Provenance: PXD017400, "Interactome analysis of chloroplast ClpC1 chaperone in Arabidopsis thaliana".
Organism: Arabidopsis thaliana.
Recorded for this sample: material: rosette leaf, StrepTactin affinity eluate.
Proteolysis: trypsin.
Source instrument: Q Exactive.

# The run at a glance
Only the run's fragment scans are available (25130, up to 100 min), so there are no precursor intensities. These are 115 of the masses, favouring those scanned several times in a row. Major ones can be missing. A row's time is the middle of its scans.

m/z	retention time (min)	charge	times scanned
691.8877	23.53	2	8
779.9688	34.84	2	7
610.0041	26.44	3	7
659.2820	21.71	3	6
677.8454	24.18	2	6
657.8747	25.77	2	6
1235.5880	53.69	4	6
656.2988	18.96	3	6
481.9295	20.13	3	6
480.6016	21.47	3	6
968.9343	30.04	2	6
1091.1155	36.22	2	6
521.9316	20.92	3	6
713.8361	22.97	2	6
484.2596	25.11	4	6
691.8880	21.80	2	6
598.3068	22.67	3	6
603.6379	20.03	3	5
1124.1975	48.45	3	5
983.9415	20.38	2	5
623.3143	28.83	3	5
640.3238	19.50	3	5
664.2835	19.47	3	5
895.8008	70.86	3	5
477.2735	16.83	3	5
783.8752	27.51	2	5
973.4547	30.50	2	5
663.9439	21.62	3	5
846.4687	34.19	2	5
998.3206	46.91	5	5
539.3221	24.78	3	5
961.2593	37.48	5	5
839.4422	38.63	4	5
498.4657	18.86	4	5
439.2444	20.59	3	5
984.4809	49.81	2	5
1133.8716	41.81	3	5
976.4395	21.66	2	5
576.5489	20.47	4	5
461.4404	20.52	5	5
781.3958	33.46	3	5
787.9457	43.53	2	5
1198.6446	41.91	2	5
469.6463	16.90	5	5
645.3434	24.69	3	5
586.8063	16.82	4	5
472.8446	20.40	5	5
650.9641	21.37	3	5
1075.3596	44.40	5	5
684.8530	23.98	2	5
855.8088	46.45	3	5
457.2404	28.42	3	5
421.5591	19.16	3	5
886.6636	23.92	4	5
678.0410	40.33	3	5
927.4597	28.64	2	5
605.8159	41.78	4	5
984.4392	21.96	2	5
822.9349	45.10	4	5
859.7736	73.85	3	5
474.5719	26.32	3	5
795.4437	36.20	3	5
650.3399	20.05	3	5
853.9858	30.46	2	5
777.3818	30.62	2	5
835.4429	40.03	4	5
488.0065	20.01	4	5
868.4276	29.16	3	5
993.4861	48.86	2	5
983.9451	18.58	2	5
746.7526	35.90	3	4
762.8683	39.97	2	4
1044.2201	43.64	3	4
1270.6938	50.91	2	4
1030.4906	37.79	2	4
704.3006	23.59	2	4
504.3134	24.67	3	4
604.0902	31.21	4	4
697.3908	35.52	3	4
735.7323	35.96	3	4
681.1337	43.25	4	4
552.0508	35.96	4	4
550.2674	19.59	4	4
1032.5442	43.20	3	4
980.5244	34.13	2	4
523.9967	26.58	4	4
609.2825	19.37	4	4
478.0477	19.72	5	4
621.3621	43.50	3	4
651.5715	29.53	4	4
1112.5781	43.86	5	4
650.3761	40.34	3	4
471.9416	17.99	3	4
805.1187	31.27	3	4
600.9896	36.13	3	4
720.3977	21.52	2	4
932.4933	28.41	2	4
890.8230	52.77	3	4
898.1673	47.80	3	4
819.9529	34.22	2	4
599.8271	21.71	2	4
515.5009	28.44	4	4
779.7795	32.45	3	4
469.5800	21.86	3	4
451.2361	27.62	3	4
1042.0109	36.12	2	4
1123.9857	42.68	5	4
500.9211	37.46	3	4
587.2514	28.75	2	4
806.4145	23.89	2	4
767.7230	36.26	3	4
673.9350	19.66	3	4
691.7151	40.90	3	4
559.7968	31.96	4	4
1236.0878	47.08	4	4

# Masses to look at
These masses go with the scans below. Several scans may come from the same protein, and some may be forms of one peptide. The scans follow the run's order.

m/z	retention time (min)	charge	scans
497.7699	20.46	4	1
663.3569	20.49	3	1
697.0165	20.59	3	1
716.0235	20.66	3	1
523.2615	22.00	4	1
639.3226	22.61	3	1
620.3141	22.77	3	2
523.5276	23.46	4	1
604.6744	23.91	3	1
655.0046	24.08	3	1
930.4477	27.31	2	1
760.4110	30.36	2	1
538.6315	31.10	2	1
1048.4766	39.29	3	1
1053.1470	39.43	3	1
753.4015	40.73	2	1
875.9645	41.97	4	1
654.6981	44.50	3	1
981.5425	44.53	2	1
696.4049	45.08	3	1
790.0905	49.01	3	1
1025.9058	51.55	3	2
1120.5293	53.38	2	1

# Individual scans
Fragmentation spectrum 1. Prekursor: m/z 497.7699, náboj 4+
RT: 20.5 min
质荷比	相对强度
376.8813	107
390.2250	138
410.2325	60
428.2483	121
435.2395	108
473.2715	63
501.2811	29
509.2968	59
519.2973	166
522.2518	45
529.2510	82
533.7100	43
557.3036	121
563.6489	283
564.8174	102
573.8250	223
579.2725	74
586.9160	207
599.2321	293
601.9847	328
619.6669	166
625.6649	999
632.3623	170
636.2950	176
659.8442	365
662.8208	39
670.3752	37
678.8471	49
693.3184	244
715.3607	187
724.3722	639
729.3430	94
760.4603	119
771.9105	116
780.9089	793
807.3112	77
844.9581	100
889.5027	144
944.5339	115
Best hit: LADKLEGDEKEKIEAATK
Estimated probability: 0.99
Assignments:
- 410.2325: b4-18
- 428.2483: b4
- 509.2968: y9^2+
- 557.3036: b15^3+
- 563.6489: y15^3+
- 564.8174: y10-18^2+
- 573.8250: y10^2+
- 601.9847: y16^3+
- 625.6649: y17^3+
- 632.3623: y6
- 659.8442: y12^2+
- 670.3752: b6
- 678.8471: b12^2+
- 715.3607: y13-18^2+
- 724.3722: y13^2+
- 760.4603: y7
- 771.9105: y14-18^2+
- 780.9089: y14^2+
- 844.9581: y15^2+
- 889.5027: y8

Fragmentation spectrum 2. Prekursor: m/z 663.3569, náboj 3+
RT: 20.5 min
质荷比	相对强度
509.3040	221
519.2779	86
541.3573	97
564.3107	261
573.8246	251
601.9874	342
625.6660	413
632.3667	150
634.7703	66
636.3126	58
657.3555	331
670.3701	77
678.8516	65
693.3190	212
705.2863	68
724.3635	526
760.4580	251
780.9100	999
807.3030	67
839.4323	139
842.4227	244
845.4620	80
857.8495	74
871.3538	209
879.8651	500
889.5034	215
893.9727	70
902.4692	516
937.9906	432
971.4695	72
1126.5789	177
Same neutral mass as scan 1, in a different charge state and at about the same time. Shared peaks include scan 1's y7, y8, y9^2+, y10^2+, y13^2+, y14^2+, y16^3+ and y17^3+.
Best hit: LADKLEGDEKEKIEAATK
Estimated probability: 0.99
Assignments:
- 509.3040: y9^2+
- 519.2779: y5
- 573.8246: y10^2+
- 601.9874: y16^3+
- 625.6660: y17^3+
- 632.3667: y6
- 657.3555: precursor-18^3+
- 670.3701: b6
- 678.8516: b12^2+
- 724.3635: y13^2+
- 760.4580: y7
- 780.9100: y14^2+
- 842.4227: b8
- 889.5034: y8
- 893.9727: y16-17^2+
- 902.4692: y16^2+
- 937.9906: y17^2+
- 971.4695: b9

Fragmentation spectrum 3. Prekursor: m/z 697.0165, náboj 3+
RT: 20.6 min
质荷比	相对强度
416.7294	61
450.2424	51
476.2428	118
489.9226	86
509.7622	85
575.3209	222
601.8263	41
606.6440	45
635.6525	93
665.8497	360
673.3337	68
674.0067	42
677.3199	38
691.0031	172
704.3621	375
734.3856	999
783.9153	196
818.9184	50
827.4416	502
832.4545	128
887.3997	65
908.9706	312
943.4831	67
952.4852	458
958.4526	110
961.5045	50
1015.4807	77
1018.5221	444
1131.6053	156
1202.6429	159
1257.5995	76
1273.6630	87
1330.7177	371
Best hit: ANSYSVHGAALGEKEVEATR
Estimated probability: 0.99
Assignments:
- 416.7294: y7^2+
- 476.2428: y4
- 509.7622: y9^2+
- 575.3209: y5
- 601.8263: y11^2+
- 665.8497: y13^2+
- 691.0031: precursor-18^3+
- 704.3621: y6
- 734.3856: y14^2+
- 783.9153: y15^2+
- 818.9184: y16-17^2+
- 827.4416: y16^2+
- 832.4545: y7
- 887.3997: b9
- 908.9706: y17^2+
- 943.4831: y8-18
- 952.4852: y18^2+
- 958.4526: b10
- 961.5045: y8
- 1018.5221: y9
- 1131.6053: y10
- 1202.6429: y11
- 1257.5995: b13
- 1273.6630: y12
- 1330.7177: y13

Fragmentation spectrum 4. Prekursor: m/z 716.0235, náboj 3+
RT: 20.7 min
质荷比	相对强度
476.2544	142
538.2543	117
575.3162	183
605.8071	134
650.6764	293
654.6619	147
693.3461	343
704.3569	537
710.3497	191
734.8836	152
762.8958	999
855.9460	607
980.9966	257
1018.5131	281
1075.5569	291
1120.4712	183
Best hit: ANSYSVHGAALGEK(cam)EVEATR
Estimated probability: 0.20
Alternative assignments: ANSYSVHGAALGE(cam)KEVEATR (0.10); ANSYSVH(cam)GAALGEKEVEATR (0.05)
Positional isomers that this scan does not fully resolve.
Assignments under the best match:
- 476.2544: y4
- 575.3162: y5
- 704.3569: y6
- 710.3497: precursor-17^3+
- 762.8958: y14^2+
- 855.9460: y16^2+
- 980.9966: y18^2+
- 1018.5131: y8
- 1075.5569: y9

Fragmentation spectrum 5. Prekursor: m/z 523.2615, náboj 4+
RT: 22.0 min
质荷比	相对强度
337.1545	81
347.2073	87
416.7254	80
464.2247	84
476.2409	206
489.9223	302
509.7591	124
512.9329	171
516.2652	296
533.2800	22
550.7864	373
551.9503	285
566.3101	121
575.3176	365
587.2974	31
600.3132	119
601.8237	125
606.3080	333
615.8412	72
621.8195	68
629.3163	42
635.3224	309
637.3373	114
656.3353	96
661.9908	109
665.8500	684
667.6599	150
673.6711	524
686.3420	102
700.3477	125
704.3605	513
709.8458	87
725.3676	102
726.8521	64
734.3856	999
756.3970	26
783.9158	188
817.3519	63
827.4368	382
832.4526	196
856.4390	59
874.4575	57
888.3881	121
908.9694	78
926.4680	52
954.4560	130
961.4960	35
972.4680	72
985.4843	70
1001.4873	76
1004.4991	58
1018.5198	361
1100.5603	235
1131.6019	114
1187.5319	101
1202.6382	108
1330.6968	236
Compared with scan 3, this peptide measures about 0.99 Da heavier. Recurring here: scan 3's y11, y11^2+, y13, y13^2+, y14^2+, y15^2+, y16^2+ and y17^2+. Moved by the same mass: that scan's b9 to 888.3881.
Best hit: AN(deam)SYSVHGAALGEKEVEATR
Estimated probability: 0.95
Assignments:
- 347.2073: y3
- 416.7254: y7^2+
- 476.2409: y4
- 489.9223: y14^3+
- 509.7591: y9^2+
- 551.9503: y16^3+
- 566.3101: y10^2+
- 575.3176: y5
- 601.8237: y11^2+
- 606.3080: y17^3+
- 635.3224: y18^3+
- 637.3373: y12^2+
- 665.8500: y13^2+
- 673.6711: y19^3+
- 686.3420: y6-18
- 704.3605: y6
- 725.3676: y14-18^2+
- 734.3856: y14^2+
- 783.9158: y15^2+
- 817.3519: b8
- 827.4368: y16^2+
- 832.4526: y7
- 888.3881: b9
- 908.9694: y17^2+
- 961.4960: y8
- 1001.4873: y9-17
- 1018.5198: y9
- 1131.6019: y10
- 1202.6382: y11
- 1330.6968: y13

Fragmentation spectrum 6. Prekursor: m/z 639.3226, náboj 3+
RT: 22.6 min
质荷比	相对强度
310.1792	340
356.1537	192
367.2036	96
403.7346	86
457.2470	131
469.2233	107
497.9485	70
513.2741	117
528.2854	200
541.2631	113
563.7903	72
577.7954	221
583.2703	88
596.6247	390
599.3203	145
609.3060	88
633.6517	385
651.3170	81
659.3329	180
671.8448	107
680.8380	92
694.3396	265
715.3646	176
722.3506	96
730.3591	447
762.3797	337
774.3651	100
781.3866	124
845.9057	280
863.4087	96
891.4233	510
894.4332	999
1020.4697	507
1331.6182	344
Best hit: KPEE(cam)INKEEYAAFYK
Estimated probability: 0.35
Alternative assignments: KPEEINK(cam)EEYAAFYK (0.35)
Positional isomers that this scan does not fully resolve.
Assignments under the best match:
- 310.1792: y2
- 457.2470: y3
- 513.2741: b8^2+
- 528.2854: y4
- 541.2631: b4
- 577.7954: b9^2+
- 596.6247: y14^3+
- 599.3203: y5
- 633.6517: precursor-17^3+
- 659.3329: b10^2+
- 730.3591: b12^2+
- 762.3797: y6
- 781.3866: y12^2+
- 845.9057: y13^2+
- 891.4233: y7
- 894.4332: y14^2+
- 1020.4697: y8

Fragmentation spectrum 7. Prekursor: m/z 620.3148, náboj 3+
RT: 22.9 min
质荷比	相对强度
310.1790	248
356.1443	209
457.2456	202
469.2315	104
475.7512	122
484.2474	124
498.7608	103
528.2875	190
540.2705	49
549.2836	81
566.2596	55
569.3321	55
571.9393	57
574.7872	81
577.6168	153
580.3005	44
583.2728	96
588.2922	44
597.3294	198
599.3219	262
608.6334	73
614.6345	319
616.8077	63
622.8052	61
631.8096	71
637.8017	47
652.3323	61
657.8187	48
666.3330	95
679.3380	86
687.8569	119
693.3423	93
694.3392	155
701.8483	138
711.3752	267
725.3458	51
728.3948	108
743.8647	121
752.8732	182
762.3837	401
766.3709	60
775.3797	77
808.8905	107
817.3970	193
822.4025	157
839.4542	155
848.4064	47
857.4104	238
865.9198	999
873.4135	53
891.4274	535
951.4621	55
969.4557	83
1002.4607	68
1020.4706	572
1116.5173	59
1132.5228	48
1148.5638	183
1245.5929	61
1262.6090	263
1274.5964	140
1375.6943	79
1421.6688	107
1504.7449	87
Best hit: KPEEINKEEYAAFYK
Estimated probability: 0.99
Assignments:
- 310.1790: y2
- 356.1443: int(PEE)
- 457.2456: y3
- 469.2315: int(PEEI)
- 475.7512: b8-18^2+
- 484.2474: b4
- 528.2875: y4
- 540.2705: b9-18^2+
- 549.2836: b9^2+
- 569.3321: a5
- 574.7872: y9^2+
- 577.6168: y14^3+
- 580.3005: b5-17
- 583.2728: int(PEEIN)
- 597.3294: b5
- 599.3219: y5
- 614.6345: precursor-17^3+
- 622.8052: y10-18^2+
- 631.8096: y10^2+
- 657.8187: b11-17^2+
- 666.3330: b11^2+
- 679.3380: y11-18^2+
- 693.3423: b12-17^2+
- 694.3392: b6-17
- 701.8483: b12^2+
- 711.3752: b6
- 743.8647: y12-18^2+
- 752.8732: y12^2+
- 762.3837: y6
- 766.3709: b13-18^2+
- 775.3797: b13^2+
- 808.8905: y13-17^2+
- 817.3970: y13^2+
- 839.4542: b7
- 848.4064: b14-17^2+
- 857.4104: y14-17^2+
- 865.9198: y14^2+
- 873.4135: y7-18
- 891.4274: y7
- 1002.4607: y8-18
- 1020.4706: y8
- 1148.5638: y9
- 1245.5929: y10-17
- 1262.6090: y10
- 1375.6943: y11
- 1504.7449: y12

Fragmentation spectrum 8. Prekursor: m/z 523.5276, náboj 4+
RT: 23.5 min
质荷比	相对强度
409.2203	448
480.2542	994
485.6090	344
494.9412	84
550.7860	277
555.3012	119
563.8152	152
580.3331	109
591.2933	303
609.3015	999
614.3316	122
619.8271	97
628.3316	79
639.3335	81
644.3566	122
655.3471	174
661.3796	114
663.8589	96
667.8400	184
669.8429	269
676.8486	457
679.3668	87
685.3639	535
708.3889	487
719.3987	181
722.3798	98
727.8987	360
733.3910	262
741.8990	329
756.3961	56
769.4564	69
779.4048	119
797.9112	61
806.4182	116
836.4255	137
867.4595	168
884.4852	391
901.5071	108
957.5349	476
Best hit: KLREEIDKNEGGLEAFSR
Estimated probability: 0.99
Assignments:
- 409.2203: y3
- 480.2542: y4
- 494.9412: b13^3+
- 555.3012: b9-17^2+
- 563.8152: b9^2+
- 591.2933: y5-18
- 609.3015: y5
- 619.8271: b10-17^2+
- 628.3316: b10^2+
- 676.8486: b12-17^2+
- 685.3639: b12^2+
- 722.3798: y6
- 733.3910: b13-17^2+
- 741.8990: b13^2+
- 769.4564: b6
- 779.4048: y7
- 797.9112: b14-17^2+
- 806.4182: b14^2+
- 836.4255: y8
- 867.4595: b7-17
- 884.4852: b7

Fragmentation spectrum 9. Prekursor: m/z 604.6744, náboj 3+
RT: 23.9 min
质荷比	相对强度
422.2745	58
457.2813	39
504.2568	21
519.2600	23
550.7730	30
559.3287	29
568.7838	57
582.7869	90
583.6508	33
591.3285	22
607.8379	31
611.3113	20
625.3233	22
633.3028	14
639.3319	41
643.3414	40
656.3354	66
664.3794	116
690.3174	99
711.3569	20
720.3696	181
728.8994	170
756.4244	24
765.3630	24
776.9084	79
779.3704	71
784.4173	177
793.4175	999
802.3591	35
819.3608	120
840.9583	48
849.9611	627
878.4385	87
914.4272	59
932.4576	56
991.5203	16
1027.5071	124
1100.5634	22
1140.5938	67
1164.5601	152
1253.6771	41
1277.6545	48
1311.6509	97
Best hit: IIEEIRQEELHFKK
Estimated probability: 0.99
Assignments:
- 422.2745: y3
- 559.3287: y4
- 607.8379: y9^2+
- 664.3794: y10^2+
- 728.8994: y11^2+
- 784.4173: y12-18^2+
- 793.4175: y12^2+
- 840.9583: y13-18^2+
- 849.9611: y13^2+
- 1140.5938: b9
- 1253.6771: b10

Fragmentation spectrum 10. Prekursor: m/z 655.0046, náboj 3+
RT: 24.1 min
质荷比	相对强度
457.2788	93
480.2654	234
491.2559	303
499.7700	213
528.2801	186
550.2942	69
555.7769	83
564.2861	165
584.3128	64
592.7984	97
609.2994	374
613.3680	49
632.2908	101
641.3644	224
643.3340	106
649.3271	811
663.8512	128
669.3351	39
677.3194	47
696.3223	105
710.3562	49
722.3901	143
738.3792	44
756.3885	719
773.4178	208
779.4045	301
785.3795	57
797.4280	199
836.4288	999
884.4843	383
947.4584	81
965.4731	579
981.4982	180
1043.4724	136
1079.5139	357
Against scan 8, this peptide measures about 128.09 Da lighter. Recurring here: scan 8's y4, y5, y6, y7 and y8. Shifted by that mass, divided by the ion's charge: scan 8's b6 to 641.3644 (b5 here), b7 to 756.3885 (b6 here), b9^2+ to 499.7700 (b8^2+ here), b10^2+ to 564.2861 (b9^2+ here).
Best hit: LREEIDKNEGGLEAFSR
Estimated probability: 0.99
Assignments:
- 480.2654: y4
- 491.2559: b8-17^2+
- 499.7700: b8^2+
- 528.2801: b4
- 555.7769: b9-17^2+
- 564.2861: b9^2+
- 592.7984: b10^2+
- 609.2994: y5
- 613.3680: a5
- 641.3644: b5
- 649.3271: precursor-17^3+
- 669.3351: b12-17^2+
- 722.3901: y6
- 738.3792: b6-18
- 756.3885: b6
- 779.4045: y7
- 836.4288: y8
- 884.4843: b7
- 947.4584: y9-18
- 965.4731: y9
- 981.4982: b8-17
- 1079.5139: y10

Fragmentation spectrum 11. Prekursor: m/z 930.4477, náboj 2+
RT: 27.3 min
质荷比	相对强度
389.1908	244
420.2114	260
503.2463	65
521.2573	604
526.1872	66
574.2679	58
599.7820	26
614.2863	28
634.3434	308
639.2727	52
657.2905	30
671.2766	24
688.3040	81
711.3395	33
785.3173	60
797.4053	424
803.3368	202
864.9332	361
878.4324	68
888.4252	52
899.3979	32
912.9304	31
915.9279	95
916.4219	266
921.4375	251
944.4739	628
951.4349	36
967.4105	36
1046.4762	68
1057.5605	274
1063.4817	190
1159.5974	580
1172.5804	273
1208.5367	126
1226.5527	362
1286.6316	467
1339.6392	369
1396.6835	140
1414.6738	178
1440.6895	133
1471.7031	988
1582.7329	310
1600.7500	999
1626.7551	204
Best hit: MKEGQNDIFYITGESK
Estimated probability: 0.99
Assignments:
- 389.1908: b3
- 420.2114: y4
- 503.2463: y5-18
- 521.2573: y5
- 574.2679: b5
- 634.3434: y6
- 671.2766: b6-17
- 688.3040: b6
- 785.3173: b7-18
- 797.4053: y7
- 803.3368: b7
- 864.9332: y15^2+
- 888.4252: a8
- 899.3979: b8-17
- 916.4219: b8
- 921.4375: precursor-18^2+
- 944.4739: y8
- 1046.4762: b9-17
- 1057.5605: y9
- 1063.4817: b9
- 1172.5804: y10
- 1208.5367: b10-18
- 1226.5527: b10
- 1286.6316: y11
- 1339.6392: b11
- 1396.6835: y12-18
- 1414.6738: y12
- 1440.6895: b12
- 1471.7031: y13
- 1582.7329: y14-18
- 1600.7500: y14
- 1626.7551: b14

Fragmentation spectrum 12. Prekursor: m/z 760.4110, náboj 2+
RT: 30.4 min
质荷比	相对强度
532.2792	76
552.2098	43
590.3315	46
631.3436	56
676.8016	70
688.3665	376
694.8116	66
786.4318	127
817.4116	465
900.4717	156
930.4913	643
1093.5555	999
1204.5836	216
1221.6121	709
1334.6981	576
Best hit: GKLQYLEGVIDER
Estimated probability: 0.99
Assignments:
- 532.2792: y4
- 590.3315: b5
- 631.3436: y5
- 688.3665: y6
- 817.4116: y7
- 930.4913: y8
- 1093.5555: y9
- 1204.5836: y10-17
- 1221.6121: y10
- 1334.6981: y11

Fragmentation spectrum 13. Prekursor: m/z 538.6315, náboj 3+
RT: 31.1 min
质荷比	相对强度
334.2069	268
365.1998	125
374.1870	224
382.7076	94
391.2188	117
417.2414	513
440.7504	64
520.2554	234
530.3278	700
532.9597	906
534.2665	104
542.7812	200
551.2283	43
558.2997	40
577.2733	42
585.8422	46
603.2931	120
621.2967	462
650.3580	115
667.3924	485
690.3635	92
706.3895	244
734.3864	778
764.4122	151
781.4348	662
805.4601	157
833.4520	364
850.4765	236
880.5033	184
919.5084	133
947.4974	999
Best hit: SRFETLVNHLIER
Estimated probability: 0.99
Assignments:
- 374.1870: b3-17
- 382.7076: y6-17^2+
- 391.2188: y6^2+
- 417.2414: y3
- 440.7504: y7^2+
- 520.2554: b4
- 530.3278: y4
- 532.9597: precursor-17^3+
- 534.2665: b9-17^2+
- 542.7812: b9^2+
- 603.2931: b5-18
- 621.2967: b5
- 650.3580: y5-17
- 667.3924: y5
- 706.3895: a6
- 734.3864: b6
- 764.4122: y6-17
- 781.4348: y6
- 805.4601: a7
- 833.4520: b7
- 880.5033: y7
- 947.4974: b8

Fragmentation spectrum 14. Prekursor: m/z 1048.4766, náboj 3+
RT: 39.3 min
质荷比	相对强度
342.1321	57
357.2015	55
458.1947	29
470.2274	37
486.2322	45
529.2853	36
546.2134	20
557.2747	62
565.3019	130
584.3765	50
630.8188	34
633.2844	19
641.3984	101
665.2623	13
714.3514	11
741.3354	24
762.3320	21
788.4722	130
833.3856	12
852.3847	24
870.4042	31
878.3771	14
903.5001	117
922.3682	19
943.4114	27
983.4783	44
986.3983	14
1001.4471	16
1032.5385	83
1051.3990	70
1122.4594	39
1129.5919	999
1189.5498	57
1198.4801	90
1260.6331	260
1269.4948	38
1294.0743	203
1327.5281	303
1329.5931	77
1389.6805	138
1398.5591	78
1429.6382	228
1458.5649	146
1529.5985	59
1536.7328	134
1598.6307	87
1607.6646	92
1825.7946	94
Best hit: VWAEAPDEKYEC(cam)EFEMPEDFGPVGAIK
Estimated probability: 0.99
Assignments:
- 342.1321: int(PDE)
- 470.2274: int(PDEK)
- 486.2322: b4
- 557.2747: b5
- 565.3019: y11^2+
- 584.3765: y6
- 630.8188: y12^2+
- 633.2844: int(PDEKY)
- 641.3984: y7
- 762.3320: int(PDEKYE)
- 788.4722: y8
- 833.3856: y15^2+
- 903.5001: y9
- 1032.5385: y10
- 1129.5919: y11
- 1189.5498: b10
- 1260.6331: y12
- 1294.0743: y22^2+
- 1329.5931: y23^2+
- 1389.6805: y13
- 1398.5591: b24-17^2+
- 1429.6382: y25^2+
- 1536.7328: y14
- 1607.6646: b13
- 1825.7946: y16

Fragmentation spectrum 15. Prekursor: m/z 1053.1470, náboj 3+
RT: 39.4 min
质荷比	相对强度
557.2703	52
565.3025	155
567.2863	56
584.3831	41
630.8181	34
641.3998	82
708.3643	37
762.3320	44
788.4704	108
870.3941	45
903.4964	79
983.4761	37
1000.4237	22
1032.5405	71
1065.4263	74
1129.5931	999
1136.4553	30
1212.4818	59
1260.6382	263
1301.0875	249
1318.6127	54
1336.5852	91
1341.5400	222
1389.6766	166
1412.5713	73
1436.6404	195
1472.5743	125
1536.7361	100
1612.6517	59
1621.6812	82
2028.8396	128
Against scan 14, this peptide measures about 14.01 Da heavier. Shared peaks include scan 14's y9, y10, y11, y11^2+, y12, y12^2+, y13 and y14. Shifted by that mass, divided by the ion's charge: that scan's b13 to 1621.6812, y22^2+ to 1301.0875, y23^2+ to 1336.5852, y25^2+ to 1436.6404.
Best hit: VWAEAPDEKYEC(cam)E(me)FEMPEDFGPVGAIK
Estimated probability: 0.50
Alternative assignments: VWAEAPDEK(me)YEC(cam)EFEMPEDFGPVGAIK (0.10); VWAEAPDE(me)KYEC(cam)EFEMPEDFGPVGAIK (0.10); VWAEAPDEKYE(me)C(cam)EFEMPEDFGPVGAIK (0.10)
Positional isomers that this scan does not fully resolve.
Assignments under the best match:
- 557.2703: b5
- 565.3025: y11^2+
- 584.3831: y6
- 630.8181: y12^2+
- 641.3998: y7
- 762.3320: int(PDEKYE)
- 788.4704: y8
- 903.4964: y9
- 1032.5405: y10
- 1129.5931: y11
- 1260.6382: y12
- 1301.0875: y22^2+
- 1318.6127: b11
- 1336.5852: y23^2+
- 1389.6766: y13
- 1436.6404: y25^2+
- 1536.7361: y14
- 1621.6812: b13
- 2028.8396: b16

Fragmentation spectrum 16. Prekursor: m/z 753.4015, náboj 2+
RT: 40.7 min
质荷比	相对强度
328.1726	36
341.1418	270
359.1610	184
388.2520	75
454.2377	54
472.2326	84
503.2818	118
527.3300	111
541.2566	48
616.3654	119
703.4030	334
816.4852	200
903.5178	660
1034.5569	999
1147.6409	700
Best hit: DGSVLMSISLDQLK
Estimated probability: 0.99
Assignments:
- 341.1418: b4-18
- 359.1610: b4
- 388.2520: y3
- 454.2377: b5-18
- 472.2326: b5
- 503.2818: y4
- 616.3654: y5
- 703.4030: y6
- 816.4852: y7
- 903.5178: y8
- 1034.5569: y9
- 1147.6409: y10

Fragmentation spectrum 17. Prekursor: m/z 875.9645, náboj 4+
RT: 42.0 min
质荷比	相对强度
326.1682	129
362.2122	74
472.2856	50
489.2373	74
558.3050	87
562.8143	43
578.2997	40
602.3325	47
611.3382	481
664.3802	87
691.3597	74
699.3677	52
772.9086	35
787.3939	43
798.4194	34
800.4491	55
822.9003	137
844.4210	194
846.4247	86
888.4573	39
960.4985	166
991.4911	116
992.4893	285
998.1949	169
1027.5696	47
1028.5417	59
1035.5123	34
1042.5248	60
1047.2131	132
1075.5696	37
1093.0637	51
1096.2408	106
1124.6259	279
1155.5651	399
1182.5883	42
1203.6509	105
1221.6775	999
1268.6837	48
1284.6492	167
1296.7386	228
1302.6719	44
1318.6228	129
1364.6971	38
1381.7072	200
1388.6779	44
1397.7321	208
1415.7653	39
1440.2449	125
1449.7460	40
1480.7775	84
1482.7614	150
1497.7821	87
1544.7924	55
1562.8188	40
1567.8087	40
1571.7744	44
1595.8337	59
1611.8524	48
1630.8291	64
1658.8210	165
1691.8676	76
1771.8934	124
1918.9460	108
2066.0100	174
Best hit: TLFFLSDDSTLRPVAIELTC(cam)PPNINKPQWK
Estimated probability: 0.90
Assignments:
- 362.2122: b3
- 558.3050: y4
- 562.8143: y9^2+
- 611.3382: y10^2+
- 664.3802: int(PPNINK)
- 691.3597: y11^2+
- 798.4194: y13^2+
- 800.4491: y6
- 960.4985: y25^3+
- 998.1949: y26^3+
- 1027.5696: y8
- 1047.2131: y27^3+
- 1096.2408: y28^3+
- 1124.6259: y9
- 1221.6775: y10
- 1364.6971: y11-17
- 1381.7072: y11
- 1440.2449: y25^2+
- 1482.7614: y12
- 1595.8337: y13
- 1691.8676: y29-17^2+

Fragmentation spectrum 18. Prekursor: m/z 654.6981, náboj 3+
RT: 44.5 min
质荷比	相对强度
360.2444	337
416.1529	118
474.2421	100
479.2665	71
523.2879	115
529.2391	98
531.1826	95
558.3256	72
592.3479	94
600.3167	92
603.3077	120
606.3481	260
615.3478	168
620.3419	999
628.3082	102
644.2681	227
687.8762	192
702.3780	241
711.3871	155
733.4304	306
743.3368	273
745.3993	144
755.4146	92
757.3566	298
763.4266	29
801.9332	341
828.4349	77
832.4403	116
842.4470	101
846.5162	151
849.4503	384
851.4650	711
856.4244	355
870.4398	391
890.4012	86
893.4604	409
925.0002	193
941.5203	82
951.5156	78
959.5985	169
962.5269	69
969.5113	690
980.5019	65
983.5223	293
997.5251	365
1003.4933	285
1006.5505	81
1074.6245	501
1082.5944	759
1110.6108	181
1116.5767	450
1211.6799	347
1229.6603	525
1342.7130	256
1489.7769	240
Best hit: LFVLDYHDLLLPYVNK
Estimated probability: 0.99
Assignments:
- 479.2665: int(HDLL)
- 523.2879: y4
- 529.2391: int(LDYH)
- 531.1826: int(DYHD)
- 603.3077: y5-17
- 606.3481: y10^2+
- 620.3419: y5
- 687.8762: y11^2+
- 711.3871: b12-18^2+
- 733.4304: y6
- 745.3993: y12^2+
- 801.9332: b13^2+
- 846.5162: y7
- 851.4650: b14^2+
- 925.0002: y15^2+
- 959.5985: y8
- 1003.4933: b8
- 1074.6245: y9
- 1116.5767: b9
- 1211.6799: y10
- 1229.6603: b10
- 1489.7769: y12

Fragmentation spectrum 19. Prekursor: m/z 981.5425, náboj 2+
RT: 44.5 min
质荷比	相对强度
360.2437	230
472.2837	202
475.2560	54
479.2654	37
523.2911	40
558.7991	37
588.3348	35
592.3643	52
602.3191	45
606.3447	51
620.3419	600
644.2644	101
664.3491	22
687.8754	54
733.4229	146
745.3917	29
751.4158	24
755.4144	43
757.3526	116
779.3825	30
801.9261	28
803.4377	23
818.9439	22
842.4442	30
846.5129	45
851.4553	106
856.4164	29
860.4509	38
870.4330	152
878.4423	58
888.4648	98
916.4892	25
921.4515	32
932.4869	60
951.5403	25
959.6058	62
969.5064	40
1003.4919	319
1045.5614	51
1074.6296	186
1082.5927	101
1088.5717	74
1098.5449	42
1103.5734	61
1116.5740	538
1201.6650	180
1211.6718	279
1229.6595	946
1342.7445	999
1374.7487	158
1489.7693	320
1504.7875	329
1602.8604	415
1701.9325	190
Same neutral mass as scan 18, in a different charge state and at about the same time. The peaks in common include that scan's y7, y8, y9, y10, y10^2+, y11^2+, y12 and y12^2+.
Best hit: LFVLDYHDLLLPYVNK
Estimated probability: 0.99
Assignments:
- 475.2560: int(FVLD)
- 479.2654: int(HDLL)
- 523.2911: y4
- 558.7991: b9^2+
- 588.3348: b5
- 606.3447: y10^2+
- 620.3419: y5
- 687.8754: y11^2+
- 733.4229: y6
- 745.3917: y12^2+
- 751.4158: b6
- 801.9261: b13^2+
- 846.5129: y7
- 888.4648: b7
- 916.4892: y15-17^2+
- 959.6058: y8
- 1003.4919: b8
- 1074.6296: y9
- 1116.5740: b9
- 1201.6650: a10
- 1211.6718: y10
- 1229.6595: b10
- 1342.7445: b11
- 1374.7487: y11
- 1489.7693: y12
- 1602.8604: b13
- 1701.9325: b14

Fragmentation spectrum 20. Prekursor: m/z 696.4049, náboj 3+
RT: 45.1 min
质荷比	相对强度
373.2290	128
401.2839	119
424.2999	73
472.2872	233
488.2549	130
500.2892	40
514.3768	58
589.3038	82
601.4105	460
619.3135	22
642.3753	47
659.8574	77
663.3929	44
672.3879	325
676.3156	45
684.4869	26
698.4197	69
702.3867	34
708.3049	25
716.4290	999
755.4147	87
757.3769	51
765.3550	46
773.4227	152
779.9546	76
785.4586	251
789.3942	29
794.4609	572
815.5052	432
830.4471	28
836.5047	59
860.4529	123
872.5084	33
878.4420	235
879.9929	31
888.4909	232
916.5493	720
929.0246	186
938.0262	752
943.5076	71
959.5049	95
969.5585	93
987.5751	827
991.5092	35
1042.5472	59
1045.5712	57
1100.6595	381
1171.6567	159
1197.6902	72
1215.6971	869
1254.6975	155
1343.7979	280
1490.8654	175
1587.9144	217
Best hit: LVVGMPFKDLATVDSILLR
Estimated probability: 0.99
Assignments:
- 401.2839: y3
- 488.2549: int(PFKD)
- 500.2892: b5
- 514.3768: y4
- 601.4105: y5
- 663.3929: y12-18^2+
- 672.3879: y12^2+
- 698.4197: y6-18
- 716.4290: y6
- 785.4586: y14-18^2+
- 794.4609: y14^2+
- 815.5052: y7
- 872.5084: b8
- 879.9929: y16-17^2+
- 888.4909: y16^2+
- 916.5493: y8
- 929.0246: y17-18^2+
- 938.0262: y17^2+
- 969.5585: y9-18
- 987.5751: y9
- 1100.6595: y10
- 1171.6567: b11
- 1197.6902: y11-18
- 1215.6971: y11
- 1254.6975: b12-18
- 1343.7979: y12
- 1490.8654: y13
- 1587.9144: y14

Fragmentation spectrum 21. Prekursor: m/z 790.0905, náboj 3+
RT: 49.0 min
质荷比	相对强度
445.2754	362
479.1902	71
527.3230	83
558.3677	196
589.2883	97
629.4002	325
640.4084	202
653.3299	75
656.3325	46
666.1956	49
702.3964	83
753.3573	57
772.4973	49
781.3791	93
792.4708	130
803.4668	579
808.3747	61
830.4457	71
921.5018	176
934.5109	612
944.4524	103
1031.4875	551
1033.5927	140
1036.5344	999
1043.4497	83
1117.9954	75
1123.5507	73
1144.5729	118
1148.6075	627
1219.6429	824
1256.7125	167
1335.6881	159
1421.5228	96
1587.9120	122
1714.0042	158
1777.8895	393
Best hit: KGIEVLYMVDAIDEYAIGQLK
Estimated probability: 0.99
Assignments:
- 445.2754: y4
- 527.3230: b5
- 558.3677: y5
- 629.4002: y6
- 640.4084: b6
- 792.4708: y7
- 803.4668: b7
- 921.5018: y8
- 934.5109: b8
- 1033.5927: b9
- 1036.5344: y9
- 1148.6075: b10
- 1219.6429: b11
- 1335.6881: y12

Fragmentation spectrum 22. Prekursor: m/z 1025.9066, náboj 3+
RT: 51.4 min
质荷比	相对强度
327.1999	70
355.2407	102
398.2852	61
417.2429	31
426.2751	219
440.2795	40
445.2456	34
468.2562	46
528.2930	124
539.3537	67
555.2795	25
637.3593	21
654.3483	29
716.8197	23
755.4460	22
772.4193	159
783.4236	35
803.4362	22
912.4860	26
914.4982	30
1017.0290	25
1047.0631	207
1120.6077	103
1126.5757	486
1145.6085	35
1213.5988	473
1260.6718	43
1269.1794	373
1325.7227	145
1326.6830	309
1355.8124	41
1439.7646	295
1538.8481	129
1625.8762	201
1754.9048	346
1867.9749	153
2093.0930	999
Best hit: AVLAALPSIFPQIESVLLSPQEPFPHFK
Estimated probability: 0.99
Assignments:
- 355.2407: b4
- 426.2751: b5
- 445.2456: int(PSIF)
- 528.2930: y4
- 539.3537: b6
- 555.2795: y9-17^2+
- 654.3483: int(PQIESV)
- 772.4193: y6
- 1047.0631: y18^2+
- 1120.6077: y19^2+
- 1126.5757: y9
- 1213.5988: y10
- 1260.6718: y22-17^2+
- 1269.1794: y22^2+
- 1325.7227: y23^2+
- 1326.6830: y11
- 1439.7646: y12
- 1538.8481: y13
- 1625.8762: y14
- 1754.9048: y15
- 1867.9749: y16
- 2093.0930: y18

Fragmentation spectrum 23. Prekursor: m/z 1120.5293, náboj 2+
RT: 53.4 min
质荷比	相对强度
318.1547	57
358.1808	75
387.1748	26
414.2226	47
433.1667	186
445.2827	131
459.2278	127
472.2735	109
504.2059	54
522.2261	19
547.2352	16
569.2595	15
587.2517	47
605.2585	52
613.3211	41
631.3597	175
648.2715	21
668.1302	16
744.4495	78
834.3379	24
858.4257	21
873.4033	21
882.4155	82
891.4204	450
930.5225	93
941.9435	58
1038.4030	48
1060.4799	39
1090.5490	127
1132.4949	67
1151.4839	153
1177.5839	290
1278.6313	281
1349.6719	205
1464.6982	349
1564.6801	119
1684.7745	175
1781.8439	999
Best hit: (pyro)-QVFTPGYDATSC(cam)WLWNLAK
Estimated probability: 0.99
Assignments:
- 358.1808: b3
- 445.2827: y4
- 459.2278: b4
- 547.2352: int(SC(cam)WL)
- 605.2585: int(PGYDAT)
- 631.3597: y5
- 744.4495: y6
- 882.4155: y15-18^2+
- 891.4204: y15^2+
- 930.5225: y7
- 941.9435: y16^2+
- 1090.5490: y8
- 1132.4949: b11-18
- 1177.5839: y9
- 1278.6313: y10
- 1349.6719: y11
- 1464.6982: y12
- 1684.7745: y14
- 1781.8439: y15

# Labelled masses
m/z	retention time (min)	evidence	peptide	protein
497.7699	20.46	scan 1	LADKLEGDEKEKIEAATK	BIP1 (or a close relative)
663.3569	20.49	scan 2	LADKLEGDEKEKIEAATK	BIP1 (or a close relative)
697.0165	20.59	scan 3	ANSYSVHGAALGEKEVEATR	TKL-1 (or a close relative)
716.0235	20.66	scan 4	ANSYSVHGAALGEK(cam)EVEATR (only a guess)	TKL-1 (or a close relative), if the peptide is right
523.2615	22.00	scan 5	AN(deam)SYSVHGAALGEKEVEATR	TKL-1 (or a close relative)
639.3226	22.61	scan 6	KPEE(cam)INKEEYAAFYK (only a guess)	HSP90-2 (or a close relative), if the peptide is right
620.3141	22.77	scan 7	KPEEINKEEYAAFYK	HSP90-2 (or a close relative)
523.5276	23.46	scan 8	KLREEIDKNEGGLEAFSR	SBE2.1
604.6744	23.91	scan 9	IIEEIRQEELHFKK	EMB86
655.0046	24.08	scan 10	LREEIDKNEGGLEAFSR	SBE2.1
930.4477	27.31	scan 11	MKEGQNDIFYITGESK	HSP90-2 (or a close relative)
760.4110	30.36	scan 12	GKLQYLEGVIDER	LOX2
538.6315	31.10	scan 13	SRFETLVNHLIER	HSP70-10
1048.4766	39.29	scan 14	VWAEAPDEKYEC(cam)EFEMPEDFGPVGAIK	LOX2
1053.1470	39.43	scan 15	VWAEAPDEKYEC(cam)E(me)FEMPEDFGPVGAIK (uncertain)	LOX2, if the peptide is right
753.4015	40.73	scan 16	DGSVLMSISLDQLK	ISPG
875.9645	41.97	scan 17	TLFFLSDDSTLRPVAIELTC(cam)PPNINKPQWK	LOX2
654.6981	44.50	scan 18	LFVLDYHDLLLPYVNK	LOX2
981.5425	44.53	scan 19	LFVLDYHDLLLPYVNK	LOX2
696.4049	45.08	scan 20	LVVGMPFKDLATVDSILLR	ISPG
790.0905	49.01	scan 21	KGIEVLYMVDAIDEYAIGQLK	HSP90-2 (or a close relative)
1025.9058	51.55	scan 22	AVLAALPSIFPQIESVLLSPQEPFPHFK	LOX2
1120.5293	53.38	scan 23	(pyro)-QVFTPGYDATSC(cam)WLWNLAK	LOX2

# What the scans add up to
- Scans 7, 11 and 21: 3 peptides of Heat shock protein 90-2 (HSP90-2, P55737). These scans cover residues 271-285, 455-470 and 485-505 of its 699 residues. Each could also come from a close relative. Scan 6 may belong here too.
- Scans 8 and 10: 2 peptides of 1,4-alpha-glucan-branching enzyme 2-1, chloroplastic/amyloplastic (SBE2.1, O23647). These scans cover residues 183-200 of its 858 residues.
- Scans 12, 14, 17, 18, 19, 22 and 23: 6 peptides of Lipoxygenase 2, chloroplastic (LOX2, P38418). These scans cover residues 128-154, 315-342, 461-476, 490-538 and 845-857 of its 896 residues. Scan 15 may belong here too.
- Scans 16 and 20: 2 peptides of 4-hydroxy-3-methylbut-2-en-1-yl diphosphate synthase (ferredoxin), chloroplastic (ISPG, F4K0E8). These scans cover residues 411-424 and 437-455 of its 741 residues.